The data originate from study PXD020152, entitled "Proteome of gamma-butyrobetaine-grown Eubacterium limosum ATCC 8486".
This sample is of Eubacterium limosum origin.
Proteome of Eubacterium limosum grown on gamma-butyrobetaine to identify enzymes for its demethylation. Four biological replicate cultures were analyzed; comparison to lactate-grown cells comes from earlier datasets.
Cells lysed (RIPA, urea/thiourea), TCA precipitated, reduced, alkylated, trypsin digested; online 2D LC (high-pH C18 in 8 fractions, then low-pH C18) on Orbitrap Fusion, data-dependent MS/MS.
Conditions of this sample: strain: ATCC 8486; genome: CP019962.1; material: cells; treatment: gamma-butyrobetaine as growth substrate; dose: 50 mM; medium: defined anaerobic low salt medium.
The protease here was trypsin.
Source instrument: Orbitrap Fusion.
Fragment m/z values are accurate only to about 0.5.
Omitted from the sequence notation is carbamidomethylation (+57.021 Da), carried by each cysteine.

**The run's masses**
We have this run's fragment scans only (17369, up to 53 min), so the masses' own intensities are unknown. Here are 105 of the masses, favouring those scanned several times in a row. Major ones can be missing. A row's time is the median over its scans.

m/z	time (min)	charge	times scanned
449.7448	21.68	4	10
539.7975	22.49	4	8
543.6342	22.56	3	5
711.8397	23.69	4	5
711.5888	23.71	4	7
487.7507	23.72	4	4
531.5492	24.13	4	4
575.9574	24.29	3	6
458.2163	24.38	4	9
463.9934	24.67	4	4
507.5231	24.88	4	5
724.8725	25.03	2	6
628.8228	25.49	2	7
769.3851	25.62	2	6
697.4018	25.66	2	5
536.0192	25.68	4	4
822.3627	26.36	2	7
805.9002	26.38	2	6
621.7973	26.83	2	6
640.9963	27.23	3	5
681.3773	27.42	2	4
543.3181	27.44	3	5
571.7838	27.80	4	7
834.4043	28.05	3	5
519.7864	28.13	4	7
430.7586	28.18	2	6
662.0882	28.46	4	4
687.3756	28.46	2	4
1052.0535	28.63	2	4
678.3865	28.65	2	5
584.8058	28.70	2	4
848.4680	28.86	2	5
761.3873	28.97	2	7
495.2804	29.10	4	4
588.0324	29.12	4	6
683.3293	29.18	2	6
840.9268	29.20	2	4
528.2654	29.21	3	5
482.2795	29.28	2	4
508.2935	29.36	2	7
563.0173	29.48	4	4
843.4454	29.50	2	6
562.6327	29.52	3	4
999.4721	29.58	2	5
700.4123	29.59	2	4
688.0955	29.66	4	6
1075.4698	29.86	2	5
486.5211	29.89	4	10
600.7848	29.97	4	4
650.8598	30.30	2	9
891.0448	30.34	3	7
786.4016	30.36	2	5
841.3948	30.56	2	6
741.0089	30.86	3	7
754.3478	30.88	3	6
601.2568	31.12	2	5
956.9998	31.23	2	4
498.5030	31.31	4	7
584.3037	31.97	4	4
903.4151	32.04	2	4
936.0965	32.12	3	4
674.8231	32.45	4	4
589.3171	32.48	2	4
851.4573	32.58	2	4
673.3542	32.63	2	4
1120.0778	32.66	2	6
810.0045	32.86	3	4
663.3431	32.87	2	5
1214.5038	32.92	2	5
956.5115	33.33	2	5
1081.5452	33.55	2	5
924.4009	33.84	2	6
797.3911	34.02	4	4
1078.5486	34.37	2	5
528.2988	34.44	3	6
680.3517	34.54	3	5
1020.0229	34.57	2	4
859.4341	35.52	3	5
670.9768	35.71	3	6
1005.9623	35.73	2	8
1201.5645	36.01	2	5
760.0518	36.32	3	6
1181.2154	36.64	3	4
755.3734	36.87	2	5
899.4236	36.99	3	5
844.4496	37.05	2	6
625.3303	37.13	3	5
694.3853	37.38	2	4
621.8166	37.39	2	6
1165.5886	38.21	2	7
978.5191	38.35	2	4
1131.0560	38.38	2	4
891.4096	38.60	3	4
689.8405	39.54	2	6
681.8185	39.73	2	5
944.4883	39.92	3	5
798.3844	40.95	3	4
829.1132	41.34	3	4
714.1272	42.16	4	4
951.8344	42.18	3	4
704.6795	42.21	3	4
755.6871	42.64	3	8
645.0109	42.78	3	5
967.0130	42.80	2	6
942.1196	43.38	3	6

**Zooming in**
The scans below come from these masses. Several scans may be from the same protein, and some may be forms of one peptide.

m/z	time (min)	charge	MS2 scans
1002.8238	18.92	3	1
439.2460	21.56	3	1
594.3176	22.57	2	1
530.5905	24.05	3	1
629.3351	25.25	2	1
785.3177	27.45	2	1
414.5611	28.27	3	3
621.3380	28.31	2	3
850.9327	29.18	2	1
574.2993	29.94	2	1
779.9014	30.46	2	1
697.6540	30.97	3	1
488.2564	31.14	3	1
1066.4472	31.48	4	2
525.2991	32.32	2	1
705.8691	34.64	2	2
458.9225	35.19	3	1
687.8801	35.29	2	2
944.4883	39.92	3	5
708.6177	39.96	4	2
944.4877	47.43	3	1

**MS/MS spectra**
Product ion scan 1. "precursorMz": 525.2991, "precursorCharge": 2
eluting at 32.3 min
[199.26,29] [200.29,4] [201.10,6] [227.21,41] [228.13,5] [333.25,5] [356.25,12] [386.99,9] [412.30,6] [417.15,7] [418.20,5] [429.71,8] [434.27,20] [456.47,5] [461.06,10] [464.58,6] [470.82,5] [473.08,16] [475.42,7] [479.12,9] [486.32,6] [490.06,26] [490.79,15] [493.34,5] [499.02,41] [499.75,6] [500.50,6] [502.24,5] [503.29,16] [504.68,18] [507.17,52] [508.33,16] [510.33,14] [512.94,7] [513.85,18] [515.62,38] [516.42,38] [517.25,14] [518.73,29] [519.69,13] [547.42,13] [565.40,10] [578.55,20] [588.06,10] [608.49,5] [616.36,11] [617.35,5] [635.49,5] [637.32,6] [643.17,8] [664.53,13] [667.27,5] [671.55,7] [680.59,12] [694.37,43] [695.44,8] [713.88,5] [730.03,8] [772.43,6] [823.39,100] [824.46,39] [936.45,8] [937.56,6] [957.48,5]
What each peak is: 199.26: a(2), 227.21: b(2), 333.25: y(3), 356.25: b(3), 412.30: y(7)++, 417.15: y(4)-NH3, 434.27: y(4), 486.32: b(4)-NH3, 503.29: b(4), 516.42: prec-H2O++, 547.42: y(5), 616.36: b(5), 617.35: b(5) iso1, 694.37: y(6), 695.44: y(6) iso1, 823.39: y(7), 824.46: y(7) iso1, 936.45: y(8), 937.56: y(8) iso1
Candidate: LLEFLTEGK
P(correct): 99%

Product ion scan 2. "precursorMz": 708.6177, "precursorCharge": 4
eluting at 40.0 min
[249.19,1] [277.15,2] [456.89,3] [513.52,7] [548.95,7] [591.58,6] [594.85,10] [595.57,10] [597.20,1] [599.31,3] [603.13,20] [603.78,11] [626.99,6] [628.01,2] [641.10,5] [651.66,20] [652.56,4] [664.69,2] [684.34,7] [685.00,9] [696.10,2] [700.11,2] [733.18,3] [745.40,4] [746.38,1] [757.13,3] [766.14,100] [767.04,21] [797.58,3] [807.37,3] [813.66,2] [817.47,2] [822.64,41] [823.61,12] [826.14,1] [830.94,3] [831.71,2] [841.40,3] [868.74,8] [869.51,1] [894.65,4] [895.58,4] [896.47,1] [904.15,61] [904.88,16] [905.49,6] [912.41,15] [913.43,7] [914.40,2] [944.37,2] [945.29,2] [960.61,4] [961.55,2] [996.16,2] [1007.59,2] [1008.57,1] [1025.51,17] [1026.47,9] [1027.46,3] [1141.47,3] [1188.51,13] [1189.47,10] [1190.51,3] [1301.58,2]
What each peak is: 594.85: b(11)++, 599.31: b(6), 603.13: y(16)+++, 626.99: y(12)++, 651.66: b(12)++, 733.18: b(13)++, 766.14: y(14)++, 822.64: y(15)++, 830.94: y(23)+++, 841.40: b(8), 904.15: y(16)++, 912.41: b(9), 913.43: b(9) iso1, 960.61: y(17)++, 1007.59: b(10)-H2O, 1008.57: b(10)-H2O iso1, 1025.51: b(10), 1026.47: b(10) iso1, 1188.51: b(11), 1189.47: b(11) iso1
Candidate: LDLAGELEAIYLYDAHVQATDNVVAK
P(correct): 99%

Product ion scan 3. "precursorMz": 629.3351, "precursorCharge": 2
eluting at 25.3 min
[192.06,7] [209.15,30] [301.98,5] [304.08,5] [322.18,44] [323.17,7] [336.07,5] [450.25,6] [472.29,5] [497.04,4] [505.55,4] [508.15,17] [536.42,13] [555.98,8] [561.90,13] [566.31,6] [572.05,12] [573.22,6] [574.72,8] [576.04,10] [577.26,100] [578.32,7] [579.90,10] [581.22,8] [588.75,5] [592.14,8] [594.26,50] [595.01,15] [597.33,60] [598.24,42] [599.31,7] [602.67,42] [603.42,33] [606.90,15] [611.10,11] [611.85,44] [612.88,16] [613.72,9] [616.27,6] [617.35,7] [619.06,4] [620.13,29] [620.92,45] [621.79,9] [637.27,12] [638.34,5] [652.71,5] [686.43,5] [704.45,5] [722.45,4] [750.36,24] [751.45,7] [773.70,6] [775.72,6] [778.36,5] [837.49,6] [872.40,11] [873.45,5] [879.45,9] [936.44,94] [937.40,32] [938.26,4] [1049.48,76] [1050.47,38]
What each peak is: 192.06: b(2)-NH3, 209.15: b(2), 322.18: b(3) or y(2), 508.15: b(5), 536.42: y(4), 594.26: y(10)++, 620.13: prec-H2O++, 637.27: y(5), 638.34: y(5) iso1, 704.45: b(7)-H2O, 722.45: b(7), 750.36: y(6), 751.45: y(6) iso1, 879.45: y(7), 936.44: y(8), 937.40: y(8) iso1, 1049.48: y(9), 1050.47: y(9) iso1
Candidate: AHIGELTTLM(+15.99)R
P(correct): 99%

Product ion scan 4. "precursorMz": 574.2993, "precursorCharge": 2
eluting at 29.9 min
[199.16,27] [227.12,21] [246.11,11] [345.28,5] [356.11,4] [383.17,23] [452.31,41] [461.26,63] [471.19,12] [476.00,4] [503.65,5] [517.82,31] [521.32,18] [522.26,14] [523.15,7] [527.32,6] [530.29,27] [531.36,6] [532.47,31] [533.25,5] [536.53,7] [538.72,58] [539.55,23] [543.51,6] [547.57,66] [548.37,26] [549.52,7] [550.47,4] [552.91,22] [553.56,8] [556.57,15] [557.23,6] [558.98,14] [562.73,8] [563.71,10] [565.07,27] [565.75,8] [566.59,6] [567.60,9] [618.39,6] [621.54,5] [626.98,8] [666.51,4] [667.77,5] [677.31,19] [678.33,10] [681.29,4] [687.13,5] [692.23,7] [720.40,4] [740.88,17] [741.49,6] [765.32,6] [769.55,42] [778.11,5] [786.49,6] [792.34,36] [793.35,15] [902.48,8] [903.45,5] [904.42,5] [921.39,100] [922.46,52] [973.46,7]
What each peak is: 199.16: a(2), 227.12: b(2), 246.11: y(2), 356.11: b(3), 383.17: y(3), 461.26: y(7)++, 471.19: b(4), 517.82: y(8)++, 530.29: y(4), 531.36: y(4) iso1, 565.07: prec-H2O++, 618.39: b(5), 677.31: y(5), 678.33: y(5) iso1, 765.32: b(6), 792.34: y(6), 793.35: y(6) iso1, 902.48: b(7), 904.42: y(7)-NH3, 921.39: y(7), 922.46: y(7) iso1, 973.46: b(8)
Candidate: LIEDFFHAR
P(correct): 99%

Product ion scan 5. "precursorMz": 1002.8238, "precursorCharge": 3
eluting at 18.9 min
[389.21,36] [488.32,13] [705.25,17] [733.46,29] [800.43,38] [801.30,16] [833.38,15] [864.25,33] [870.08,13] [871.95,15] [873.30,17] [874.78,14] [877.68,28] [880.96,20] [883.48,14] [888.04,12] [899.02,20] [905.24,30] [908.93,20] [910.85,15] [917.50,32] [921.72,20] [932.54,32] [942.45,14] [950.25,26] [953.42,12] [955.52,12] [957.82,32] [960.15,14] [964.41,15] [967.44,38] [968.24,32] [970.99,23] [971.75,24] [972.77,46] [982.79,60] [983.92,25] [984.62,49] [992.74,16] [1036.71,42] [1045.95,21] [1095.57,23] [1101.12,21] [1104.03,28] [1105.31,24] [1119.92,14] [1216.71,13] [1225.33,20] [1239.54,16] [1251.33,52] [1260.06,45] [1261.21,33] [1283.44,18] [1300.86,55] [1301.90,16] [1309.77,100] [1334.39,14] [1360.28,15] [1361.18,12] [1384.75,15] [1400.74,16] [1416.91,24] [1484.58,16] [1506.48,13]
What each peak is: 389.21: y(3), 488.32: y(4), 733.46: b(13)-H2O++, 800.43: b(7), 801.30: b(7) iso1, 873.30: b(15)++, 917.50: y(8), 1036.71: b(18)-H2O++, 1045.95: b(18)++, 1101.12: b(19)-H2O++, 1104.03: y(19)++, 1239.54: y(22)++, 1251.33: b(22)-H2O++, 1260.06: b(22)++, 1283.44: b(11), 1300.86: b(23)-H2O++, 1309.77: b(23)++, 1360.28: b(24)++, 1384.75: b(12), 1416.91: b(25)++ or y(25)-H2O++
Candidate: RQDEIGTPICITVDFDTQEDNAVTLR
P(correct): 99%

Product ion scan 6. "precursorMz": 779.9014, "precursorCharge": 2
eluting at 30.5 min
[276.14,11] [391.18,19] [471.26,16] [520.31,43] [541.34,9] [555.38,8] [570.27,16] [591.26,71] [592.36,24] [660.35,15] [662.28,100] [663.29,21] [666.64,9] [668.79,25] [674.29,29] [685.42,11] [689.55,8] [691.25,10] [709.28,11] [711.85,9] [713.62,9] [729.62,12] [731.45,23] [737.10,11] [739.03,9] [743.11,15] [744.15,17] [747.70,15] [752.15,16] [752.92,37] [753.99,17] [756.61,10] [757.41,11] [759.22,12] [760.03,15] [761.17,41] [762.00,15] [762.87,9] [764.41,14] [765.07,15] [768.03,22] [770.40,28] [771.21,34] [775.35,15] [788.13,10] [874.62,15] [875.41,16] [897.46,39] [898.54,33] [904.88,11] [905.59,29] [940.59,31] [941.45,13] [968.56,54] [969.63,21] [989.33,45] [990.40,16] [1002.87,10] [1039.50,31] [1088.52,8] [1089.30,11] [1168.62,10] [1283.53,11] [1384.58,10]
What each peak is: 276.14: y(2), 391.18: y(3), 471.26: b(4), 520.31: y(4), 570.27: b(5), 591.26: y(5), 592.36: y(5) iso1, 662.28: y(6), 663.29: y(6) iso1, 685.42: b(6), 757.41: y(7)-H2O, 771.21: prec-H2O++, 775.35: y(7), 897.46: b(8), 968.56: b(9), 969.63: b(9) iso1, 989.33: y(9), 990.40: y(9) iso1, 1039.50: b(10), 1088.52: y(10), 1168.62: b(11), 1283.53: b(12), 1384.58: b(13)
Candidate: VLEEVDVIAAEDTR
P(correct): 99%

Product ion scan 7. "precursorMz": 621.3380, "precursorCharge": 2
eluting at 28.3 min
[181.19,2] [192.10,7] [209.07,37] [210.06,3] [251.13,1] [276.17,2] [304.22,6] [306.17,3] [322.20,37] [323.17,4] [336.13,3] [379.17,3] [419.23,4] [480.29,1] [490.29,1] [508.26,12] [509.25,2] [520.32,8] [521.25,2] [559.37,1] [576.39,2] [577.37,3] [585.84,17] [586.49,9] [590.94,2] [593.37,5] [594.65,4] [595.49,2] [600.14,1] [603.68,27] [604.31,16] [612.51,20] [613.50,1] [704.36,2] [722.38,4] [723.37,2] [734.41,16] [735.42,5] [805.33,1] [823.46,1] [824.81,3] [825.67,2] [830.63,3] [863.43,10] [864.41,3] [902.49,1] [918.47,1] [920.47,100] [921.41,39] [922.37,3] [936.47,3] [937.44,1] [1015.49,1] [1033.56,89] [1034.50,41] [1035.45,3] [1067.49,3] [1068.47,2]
Relative to scan 3, this peptide measures about 15.99 Da lighter. Recurring here: scan 3's b(2), b(5) and b(7). Moved by the same mass: scan 3's y(4) to 520.32, y(6) to 734.41, y(7) to 863.43, y(8) to 920.47, y(9) to 1033.56.
What each peak is: 192.10: b(2)-NH3, 209.07: b(2), 304.22: b(3)-H2O, 306.17: y(2), 322.20: b(3), 379.17: b(4), 419.23: y(3), 508.26: b(5), 509.25: b(5) iso1, 520.32: y(4), 521.25: y(4) iso1, 585.84: y(10)++, 593.37: a(6), 604.31: y(5)-NH3, 612.51: prec-H2O++, 722.38: b(7), 723.37: b(7) iso1, 734.41: y(6), 735.42: y(6) iso1, 823.46: b(8), 863.43: y(7), 864.41: y(7) iso1, 920.47: y(8), 921.41: y(8) iso1, 936.47: b(9), 937.44: b(9) iso1, 1033.56: y(9), 1034.50: y(9) iso1, 1067.49: b(10), 1068.47: b(10) iso1
Candidate: AHIGELTTLMR
P(correct): 99%

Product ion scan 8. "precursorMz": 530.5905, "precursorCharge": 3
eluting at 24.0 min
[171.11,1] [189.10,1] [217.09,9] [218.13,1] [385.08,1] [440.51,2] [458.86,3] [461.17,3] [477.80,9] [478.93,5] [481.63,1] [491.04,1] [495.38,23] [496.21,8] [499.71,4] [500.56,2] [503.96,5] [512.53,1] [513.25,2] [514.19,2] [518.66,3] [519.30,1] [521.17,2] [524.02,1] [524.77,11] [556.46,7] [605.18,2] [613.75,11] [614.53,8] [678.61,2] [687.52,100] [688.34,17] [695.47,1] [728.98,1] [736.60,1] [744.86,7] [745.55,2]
What each peak is: 217.09: b(2), 499.71: y(9)++, 503.96: y(5), 524.77: prec-H2O+++, 613.75: y(11)++, 687.52: y(12)++, 744.86: y(13)++
Candidate: TDFDLTQHQNVSGK
P(correct): 99%

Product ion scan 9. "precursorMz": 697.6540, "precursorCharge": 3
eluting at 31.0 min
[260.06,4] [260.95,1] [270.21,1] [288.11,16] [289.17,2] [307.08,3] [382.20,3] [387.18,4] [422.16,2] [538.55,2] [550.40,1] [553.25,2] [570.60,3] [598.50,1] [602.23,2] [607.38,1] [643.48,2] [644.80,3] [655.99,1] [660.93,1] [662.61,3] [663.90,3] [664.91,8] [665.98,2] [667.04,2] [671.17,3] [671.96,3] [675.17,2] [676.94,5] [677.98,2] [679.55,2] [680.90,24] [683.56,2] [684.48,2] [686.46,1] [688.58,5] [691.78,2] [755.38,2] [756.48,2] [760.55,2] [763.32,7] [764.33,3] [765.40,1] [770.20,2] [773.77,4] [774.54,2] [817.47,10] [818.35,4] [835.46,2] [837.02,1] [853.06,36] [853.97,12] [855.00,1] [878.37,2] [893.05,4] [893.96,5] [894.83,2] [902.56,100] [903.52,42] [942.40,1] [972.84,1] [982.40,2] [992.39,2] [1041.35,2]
What each peak is: 260.06: a(2), 288.11: b(2), 307.08: y(2), 382.20: y(6)++, 387.18: b(3), 664.91: b(13)++, 676.94: y(12)++, 763.32: y(6), 764.33: y(6) iso1, 773.77: y(14)++, 817.47: y(15)++, 835.46: b(16)++, 853.06: y(16)++, 893.05: b(17)++, 902.56: y(17)++
Candidate: TWVASGHVGGFNDPLMDCK
P(correct): 99%

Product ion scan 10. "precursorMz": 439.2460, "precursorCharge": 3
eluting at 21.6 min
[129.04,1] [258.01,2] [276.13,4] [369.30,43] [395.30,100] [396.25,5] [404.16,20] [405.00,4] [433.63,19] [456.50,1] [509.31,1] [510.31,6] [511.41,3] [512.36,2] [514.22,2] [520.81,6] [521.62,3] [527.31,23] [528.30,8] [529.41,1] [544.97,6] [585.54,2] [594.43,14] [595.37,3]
What each peak is: 276.13: y(2), 395.30: y(6)++, 433.63: prec-H2O+++, 510.31: b(5)-NH3, 511.41: b(5)-NH3 iso1, 520.81: b(9)++, 527.31: b(5), 528.30: b(5) iso1, 544.97: y(9)++, 594.43: y(10)++
Candidate: KVLADIRDEEK
P(correct): 99%

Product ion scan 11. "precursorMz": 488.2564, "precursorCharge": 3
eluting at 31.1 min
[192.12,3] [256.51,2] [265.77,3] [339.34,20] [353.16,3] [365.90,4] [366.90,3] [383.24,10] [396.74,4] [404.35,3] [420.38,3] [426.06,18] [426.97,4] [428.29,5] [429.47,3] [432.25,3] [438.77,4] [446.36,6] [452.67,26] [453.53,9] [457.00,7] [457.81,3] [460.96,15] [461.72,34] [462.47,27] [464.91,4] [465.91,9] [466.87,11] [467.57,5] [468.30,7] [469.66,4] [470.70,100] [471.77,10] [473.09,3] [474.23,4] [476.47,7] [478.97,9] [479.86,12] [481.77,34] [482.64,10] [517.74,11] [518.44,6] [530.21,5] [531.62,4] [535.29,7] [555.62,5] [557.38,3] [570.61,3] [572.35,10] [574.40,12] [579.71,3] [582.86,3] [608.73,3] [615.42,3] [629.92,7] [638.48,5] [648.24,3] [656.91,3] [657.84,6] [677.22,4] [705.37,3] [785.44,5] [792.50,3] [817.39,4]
What each peak is: 339.34: y(5)++, 383.24: y(3), 396.74: y(6)++, 426.06: y(10)+++, 428.29: b(4), 466.87: b(8)++, 481.77: prec-H2O+++, 517.74: y(8)++, 530.21: y(4), 574.40: y(9)++, 638.48: y(10)++, 677.22: y(5), 785.44: b(7), 792.50: y(6)
Candidate: ADKLIEDFFHAR via the M+1 peak
P(correct): 99%

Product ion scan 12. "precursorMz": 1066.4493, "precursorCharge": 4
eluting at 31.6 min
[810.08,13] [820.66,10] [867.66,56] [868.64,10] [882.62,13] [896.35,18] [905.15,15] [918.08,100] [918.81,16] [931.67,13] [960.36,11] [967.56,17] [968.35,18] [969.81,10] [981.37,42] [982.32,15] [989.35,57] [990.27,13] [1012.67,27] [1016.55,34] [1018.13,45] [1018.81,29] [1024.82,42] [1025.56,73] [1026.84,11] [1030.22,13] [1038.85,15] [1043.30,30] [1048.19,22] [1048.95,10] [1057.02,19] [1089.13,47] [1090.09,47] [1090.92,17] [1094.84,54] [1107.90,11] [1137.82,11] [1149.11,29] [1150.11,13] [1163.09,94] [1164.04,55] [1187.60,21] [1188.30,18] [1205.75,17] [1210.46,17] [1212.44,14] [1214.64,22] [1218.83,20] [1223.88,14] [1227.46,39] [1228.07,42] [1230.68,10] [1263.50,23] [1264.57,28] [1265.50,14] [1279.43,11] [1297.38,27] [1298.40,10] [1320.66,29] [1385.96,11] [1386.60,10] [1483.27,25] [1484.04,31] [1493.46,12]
What each peak is: no assignments
Candidate: unassigned

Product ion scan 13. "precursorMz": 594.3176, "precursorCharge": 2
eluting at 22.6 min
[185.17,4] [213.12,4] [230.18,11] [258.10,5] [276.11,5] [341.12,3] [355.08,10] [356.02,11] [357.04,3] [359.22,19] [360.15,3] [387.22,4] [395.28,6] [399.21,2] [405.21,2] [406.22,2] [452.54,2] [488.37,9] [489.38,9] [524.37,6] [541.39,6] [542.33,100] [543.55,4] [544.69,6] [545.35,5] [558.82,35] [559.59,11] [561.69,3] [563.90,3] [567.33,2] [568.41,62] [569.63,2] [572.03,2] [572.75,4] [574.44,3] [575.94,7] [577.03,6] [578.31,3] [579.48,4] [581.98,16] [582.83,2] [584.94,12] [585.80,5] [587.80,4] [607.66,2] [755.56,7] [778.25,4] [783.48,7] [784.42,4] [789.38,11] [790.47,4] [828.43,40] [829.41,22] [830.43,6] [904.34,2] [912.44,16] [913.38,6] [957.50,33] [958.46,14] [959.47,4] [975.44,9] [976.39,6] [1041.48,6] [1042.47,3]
What each peak is: 185.17: a(2), 213.12: b(2), 258.10: y(2)-H2O, 276.11: y(2), 387.22: y(3)-H2O, 399.21: b(4), 405.21: y(3), 488.37: y(8)++, 783.48: b(7), 784.42: b(7) iso1, 789.38: y(6), 790.47: y(6) iso1, 904.34: y(7), 912.44: b(8), 913.38: b(8) iso1, 975.44: y(8), 976.39: y(8) iso1, 1041.48: b(9), 1042.47: b(9) iso1
Candidate: VLADIRDEEK
P(correct): 99%

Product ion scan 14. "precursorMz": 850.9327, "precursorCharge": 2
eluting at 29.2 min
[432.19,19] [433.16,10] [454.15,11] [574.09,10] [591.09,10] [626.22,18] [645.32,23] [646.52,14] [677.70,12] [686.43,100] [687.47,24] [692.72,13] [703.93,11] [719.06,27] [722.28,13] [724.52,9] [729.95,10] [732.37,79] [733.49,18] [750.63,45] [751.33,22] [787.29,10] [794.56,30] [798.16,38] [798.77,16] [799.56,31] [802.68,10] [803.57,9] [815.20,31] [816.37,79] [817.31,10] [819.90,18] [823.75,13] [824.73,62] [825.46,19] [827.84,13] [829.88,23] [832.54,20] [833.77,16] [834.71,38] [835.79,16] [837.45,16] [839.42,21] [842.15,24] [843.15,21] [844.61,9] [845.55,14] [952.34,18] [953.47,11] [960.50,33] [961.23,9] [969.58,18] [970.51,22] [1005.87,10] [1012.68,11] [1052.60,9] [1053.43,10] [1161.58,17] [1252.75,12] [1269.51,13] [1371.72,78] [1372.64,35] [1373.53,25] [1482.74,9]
What each peak is: 432.19: y(4), 645.32: y(7), 686.43: y(14)++, 732.37: y(8), 733.49: y(8) iso1, 750.63: y(16)++, 839.42: b(9)-NH3, 842.15: prec-H2O++, 845.55: y(9), 952.34: b(10)-NH3, 953.47: b(10)-NH3 iso1, 960.50: y(10), 969.58: b(10), 1269.51: b(14), 1371.72: y(14), 1372.64: y(14) iso1, 1482.74: y(16)-NH3
Candidate: NSGAPNSLDISGGVGSLR
P(correct): 90%

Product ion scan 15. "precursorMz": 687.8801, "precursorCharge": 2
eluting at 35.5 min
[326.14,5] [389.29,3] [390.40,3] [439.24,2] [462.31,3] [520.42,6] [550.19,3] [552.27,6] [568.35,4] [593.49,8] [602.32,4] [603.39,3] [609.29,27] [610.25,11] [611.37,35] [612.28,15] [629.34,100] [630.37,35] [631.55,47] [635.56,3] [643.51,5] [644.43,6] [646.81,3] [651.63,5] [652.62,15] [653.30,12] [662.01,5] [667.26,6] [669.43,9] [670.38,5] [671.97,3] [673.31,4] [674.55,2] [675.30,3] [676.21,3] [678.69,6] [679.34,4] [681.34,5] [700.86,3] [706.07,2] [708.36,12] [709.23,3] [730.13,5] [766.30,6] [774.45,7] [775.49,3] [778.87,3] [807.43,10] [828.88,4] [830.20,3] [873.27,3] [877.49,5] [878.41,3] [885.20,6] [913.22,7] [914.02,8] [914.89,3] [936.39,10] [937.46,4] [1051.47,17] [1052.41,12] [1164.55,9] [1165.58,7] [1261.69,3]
What each peak is: 389.29: y(3), 439.24: b(4), 550.19: b(5)-H2O, 552.27: y(4), 568.35: b(5), 609.29: y(5), 610.25: y(5) iso1, 631.55: y(11)++, 667.26: b(6), 708.36: y(6), 709.23: y(6) iso1, 766.30: b(7), 807.43: y(7), 936.39: y(8), 937.46: y(8) iso1, 1051.47: y(9), 1052.41: y(9) iso1, 1164.55: y(10), 1165.58: y(10) iso1, 1261.69: y(11)
Candidate: LPIDEVVGYIEK
P(correct): 99%

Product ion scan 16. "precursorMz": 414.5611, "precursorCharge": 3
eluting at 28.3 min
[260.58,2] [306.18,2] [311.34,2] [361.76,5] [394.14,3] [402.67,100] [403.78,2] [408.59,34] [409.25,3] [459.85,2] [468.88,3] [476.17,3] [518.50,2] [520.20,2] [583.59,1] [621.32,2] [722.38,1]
The same neutral mass as scan 7, in a different charge state and at about the same time. Shared peaks include that scan's b(7), y(2) and y(4).
What each peak is: 260.58: y(4)++, 306.18: y(2), 361.76: b(7)++, 408.59: prec-H2O+++, 468.88: b(9)++, 520.20: y(4), 722.38: b(7)
Candidate: AHIGELTTLMR
P(correct): 90%

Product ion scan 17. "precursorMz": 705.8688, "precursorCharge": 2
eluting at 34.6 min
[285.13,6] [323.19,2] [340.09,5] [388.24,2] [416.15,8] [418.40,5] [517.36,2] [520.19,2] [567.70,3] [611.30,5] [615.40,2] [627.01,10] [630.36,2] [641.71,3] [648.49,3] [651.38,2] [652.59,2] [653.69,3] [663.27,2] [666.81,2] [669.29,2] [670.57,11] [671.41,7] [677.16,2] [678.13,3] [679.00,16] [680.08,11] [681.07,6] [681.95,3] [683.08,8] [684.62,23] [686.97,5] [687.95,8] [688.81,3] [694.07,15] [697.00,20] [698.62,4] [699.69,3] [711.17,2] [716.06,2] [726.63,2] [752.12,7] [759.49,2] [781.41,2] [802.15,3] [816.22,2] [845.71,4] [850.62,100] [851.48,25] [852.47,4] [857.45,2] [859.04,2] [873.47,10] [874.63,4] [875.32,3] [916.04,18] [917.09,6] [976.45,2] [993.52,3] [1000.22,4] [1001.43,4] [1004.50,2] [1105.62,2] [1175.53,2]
What each peak is: 418.40: y(4), 517.36: y(5), 520.19: b(5)-H2O, 627.01: y(11)++, 630.36: y(6), 697.00: prec-H2O++, 759.49: y(7), 781.41: b(7), 873.47: y(8), 874.63: y(8) iso1, 976.45: b(9)-NH3, 993.52: b(9), 1004.50: y(9), 1105.62: y(10), 1175.53: b(11)-H2O
Candidate: SAFTMNEIVSLAK
P(correct): 90%

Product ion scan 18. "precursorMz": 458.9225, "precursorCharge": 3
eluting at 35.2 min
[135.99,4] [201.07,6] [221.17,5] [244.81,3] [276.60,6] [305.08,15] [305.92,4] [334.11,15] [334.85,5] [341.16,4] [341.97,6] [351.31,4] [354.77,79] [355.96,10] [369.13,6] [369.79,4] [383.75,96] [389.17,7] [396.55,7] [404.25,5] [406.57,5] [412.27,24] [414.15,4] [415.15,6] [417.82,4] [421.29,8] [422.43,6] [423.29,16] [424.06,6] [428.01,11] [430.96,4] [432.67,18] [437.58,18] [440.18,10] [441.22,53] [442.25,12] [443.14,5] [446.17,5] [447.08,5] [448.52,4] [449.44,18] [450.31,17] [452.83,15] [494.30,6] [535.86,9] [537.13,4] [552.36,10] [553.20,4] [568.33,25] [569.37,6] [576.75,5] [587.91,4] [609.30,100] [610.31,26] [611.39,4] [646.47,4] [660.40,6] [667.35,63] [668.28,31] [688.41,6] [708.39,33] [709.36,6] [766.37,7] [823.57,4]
The same neutral mass as scan 15, in a different charge state and at about the same time. Shared peaks include that scan's b(5), b(6), b(7), y(3), y(4), y(5) and y(6).
What each peak is: 135.99: imm Y, 305.08: y(5)++, 334.11: b(6)++, 354.77: y(6)++, 383.75: b(7)++, 389.17: y(3), 404.25: y(7)++, 412.27: b(8)++, 421.29: b(4)-H2O, 552.36: y(4), 553.20: y(4) iso1, 568.33: b(5), 569.37: b(5) iso1, 609.30: y(5), 610.31: y(5) iso1, 667.35: b(6), 668.28: b(6) iso1, 708.39: y(6), 709.36: y(6) iso1, 766.37: b(7), 823.57: b(8)
Candidate: LPIDEVVGYIEK
P(correct): 99%

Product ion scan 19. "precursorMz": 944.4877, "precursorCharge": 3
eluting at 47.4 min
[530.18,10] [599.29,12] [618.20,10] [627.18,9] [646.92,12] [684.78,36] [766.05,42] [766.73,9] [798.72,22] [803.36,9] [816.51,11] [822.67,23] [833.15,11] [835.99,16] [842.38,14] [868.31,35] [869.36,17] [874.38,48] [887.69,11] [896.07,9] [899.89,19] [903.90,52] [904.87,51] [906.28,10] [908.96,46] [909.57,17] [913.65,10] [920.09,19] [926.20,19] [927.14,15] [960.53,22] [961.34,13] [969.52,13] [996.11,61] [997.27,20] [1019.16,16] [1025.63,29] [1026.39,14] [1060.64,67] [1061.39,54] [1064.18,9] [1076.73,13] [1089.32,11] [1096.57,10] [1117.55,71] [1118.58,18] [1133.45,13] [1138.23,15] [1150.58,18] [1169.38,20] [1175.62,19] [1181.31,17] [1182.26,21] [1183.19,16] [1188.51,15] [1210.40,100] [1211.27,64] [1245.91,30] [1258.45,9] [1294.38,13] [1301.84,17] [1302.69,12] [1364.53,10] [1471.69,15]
The same neutral mass as scan 2, in a different charge state, but 7 min later. Recurring here: scan 2's b(6), b(10), b(11), y(14)++, y(15)++, y(16)++ and y(17)++.
What each peak is: 530.18: y(5), 599.29: b(6), 684.78: y(13)++, 766.05: y(14)++, 822.67: y(15)++, 903.90: y(16)++, 960.53: y(17)++, 996.11: y(18)++, 1025.63: b(10), 1060.64: y(19)++, 1117.55: y(20)++, 1188.51: b(11), 1210.40: y(22)++, 1245.91: y(23)++, 1258.45: b(23)++, 1301.84: b(12), 1302.69: b(12) iso1
Candidate: LDLAGELEAIYLYDAHVQATDNVVAK
P(correct): 99%

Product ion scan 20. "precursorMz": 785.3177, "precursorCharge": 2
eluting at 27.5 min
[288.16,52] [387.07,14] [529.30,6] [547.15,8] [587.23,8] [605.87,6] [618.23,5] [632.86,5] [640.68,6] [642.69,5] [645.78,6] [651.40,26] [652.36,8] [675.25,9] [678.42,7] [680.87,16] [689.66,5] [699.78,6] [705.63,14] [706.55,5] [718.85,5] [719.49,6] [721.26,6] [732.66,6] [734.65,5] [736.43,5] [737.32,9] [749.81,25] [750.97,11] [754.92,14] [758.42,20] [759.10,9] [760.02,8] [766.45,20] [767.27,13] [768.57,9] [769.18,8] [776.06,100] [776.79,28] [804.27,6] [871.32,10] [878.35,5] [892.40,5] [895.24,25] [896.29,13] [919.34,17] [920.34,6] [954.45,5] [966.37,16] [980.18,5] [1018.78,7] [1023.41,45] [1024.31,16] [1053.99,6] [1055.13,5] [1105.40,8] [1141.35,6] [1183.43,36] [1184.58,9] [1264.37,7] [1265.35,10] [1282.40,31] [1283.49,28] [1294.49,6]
What each peak is: 288.16: y(2), 387.07: b(3), 547.15: b(4), 651.40: y(5), 652.36: y(5) iso1, 675.25: b(6), 766.45: y(6), 767.27: y(6) iso1, 776.06: prec-H2O++, 804.27: b(7), 878.35: y(7)-NH3, 895.24: y(7), 896.29: y(7) iso1, 919.34: b(8), 920.34: b(8) iso1, 966.37: y(8), 1023.41: y(9), 1024.31: y(9) iso1, 1183.43: y(10), 1184.58: y(10) iso1, 1264.37: b(11)-H2O, 1282.40: b(11), 1283.49: b(11) iso1, 1294.49: y(11)-H2O
Candidate: CPECGAEDFTDIR
P(correct): 99%

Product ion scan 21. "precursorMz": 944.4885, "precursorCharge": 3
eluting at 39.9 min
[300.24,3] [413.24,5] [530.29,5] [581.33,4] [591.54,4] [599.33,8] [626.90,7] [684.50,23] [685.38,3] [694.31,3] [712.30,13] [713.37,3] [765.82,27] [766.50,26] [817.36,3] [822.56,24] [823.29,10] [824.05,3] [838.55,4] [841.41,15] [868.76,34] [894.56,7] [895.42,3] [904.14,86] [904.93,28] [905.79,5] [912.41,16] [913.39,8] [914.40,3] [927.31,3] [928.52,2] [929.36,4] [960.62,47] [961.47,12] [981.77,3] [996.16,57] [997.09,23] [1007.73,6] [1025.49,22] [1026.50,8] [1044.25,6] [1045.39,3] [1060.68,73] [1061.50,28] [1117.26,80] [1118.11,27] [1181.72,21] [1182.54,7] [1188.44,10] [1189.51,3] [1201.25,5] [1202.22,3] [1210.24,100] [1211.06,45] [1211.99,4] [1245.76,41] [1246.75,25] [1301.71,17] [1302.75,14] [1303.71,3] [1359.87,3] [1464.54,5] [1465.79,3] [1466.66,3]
Same neutral mass as scan 2, at another charge and at about the same time. The peaks in common include scan 2's b(9), b(10), b(11), y(12)++, y(14)++, y(15)++, y(16)++ and y(17)++.
What each peak is: 413.24: b(4), 530.29: y(5), 581.33: b(6)-H2O, 599.33: b(6), 626.90: y(12)++, 684.50: y(13)++, 694.31: b(7)-H2O, 712.30: b(7), 713.37: b(7) iso1, 765.82: y(14)++, 822.56: y(15)++, 823.29: b(8)-H2O, 841.41: b(8), 868.76: y(24)+++, 904.14: y(16)++, 912.41: b(9), 913.39: b(9) iso1, 960.62: y(17)++, 996.16: y(18)++, 1025.49: b(10), 1060.68: y(19)++, 1117.26: y(20)++, 1181.72: y(21)++ or y(11), 1188.44: b(11), 1189.51: b(11) iso1, 1201.25: y(22)-H2O++, 1210.24: y(22)++, 1245.76: y(23)++, 1301.71: b(12), 1302.75: b(12) iso1, 1359.87: y(25)++
Candidate: LDLAGELEAIYLYDAHVQATDNVVAK
P(correct): 99%

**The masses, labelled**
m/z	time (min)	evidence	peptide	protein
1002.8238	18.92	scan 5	RQDEIGTPICITVDFDTQEDNAVTLR	glyQS
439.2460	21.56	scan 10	KVLADIRDEEK	Ubiquinone biosynthesis protein COQ7 (A0AAC9W4S5)
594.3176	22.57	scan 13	VLADIRDEEK	Ubiquinone biosynthesis protein COQ7 (A0AAC9W4S5)
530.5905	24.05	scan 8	TDFDLTQHQNVSGK	glyQS
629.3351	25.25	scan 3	AHIGELTTLM(+15.99)R	Ubiquinone biosynthesis protein COQ7 (A0AAC9W4S5)
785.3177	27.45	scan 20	CPECGAEDFTDIR	glyQS
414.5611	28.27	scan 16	AHIGELTTLMR	Ubiquinone biosynthesis protein COQ7 (A0AAC9W4S5)
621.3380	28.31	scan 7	AHIGELTTLMR	Ubiquinone biosynthesis protein COQ7 (A0AAC9W4S5)
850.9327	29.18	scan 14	NSGAPNSLDISGGVGSLR	DUF4097 domain-containing protein (A0AAC9QXZ9)
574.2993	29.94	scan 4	LIEDFFHAR	glyQS
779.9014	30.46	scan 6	VLEEVDVIAAEDTR	rsmI
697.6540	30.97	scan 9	TWVASGHVGGFNDPLMDCK	glyQS
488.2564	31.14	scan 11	ADKLIEDFFHAR via the M+1 peak	glyQS
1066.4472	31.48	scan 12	no label	-
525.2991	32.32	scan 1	LLEFLTEGK	rsmI
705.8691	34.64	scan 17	SAFTMNEIVSLAK	glyQS
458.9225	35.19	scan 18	LPIDEVVGYIEK	glyQS
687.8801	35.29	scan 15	LPIDEVVGYIEK	glyQS
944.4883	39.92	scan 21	LDLAGELEAIYLYDAHVQATDNVVAK	Ubiquinone biosynthesis protein COQ7 (A0AAC9W4S5)
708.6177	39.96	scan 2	LDLAGELEAIYLYDAHVQATDNVVAK	Ubiquinone biosynthesis protein COQ7 (A0AAC9W4S5)
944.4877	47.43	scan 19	LDLAGELEAIYLYDAHVQATDNVVAK	Ubiquinone biosynthesis protein COQ7 (A0AAC9W4S5)

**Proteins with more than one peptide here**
- Scans 1 and 6: 2 peptides of Ribosomal RNA small subunit methyltransferase I (rsmI, A0AAC9QRT9). These scans cover residues 25-38 and 68-76 of its 276 residues.
- Scans 2, 3, 7, 10, 13, 16, 19 and 21: 4 peptides of Ubiquinone biosynthesis protein COQ7 (B2M23_19825, A0AAC9W4S5). These scans cover residues 27-74 of its 120 residues.
- Scans 4, 5, 8, 9, 11, 15, 17, 18 and 20: 8 peptides of Glycine--tRNA ligase (glyQS, A0AAC9QTM0). These scans cover residues 2-14, 74-92, 100-111, 136-148, 297-310, 411-436 and 446-457 of its 461 residues.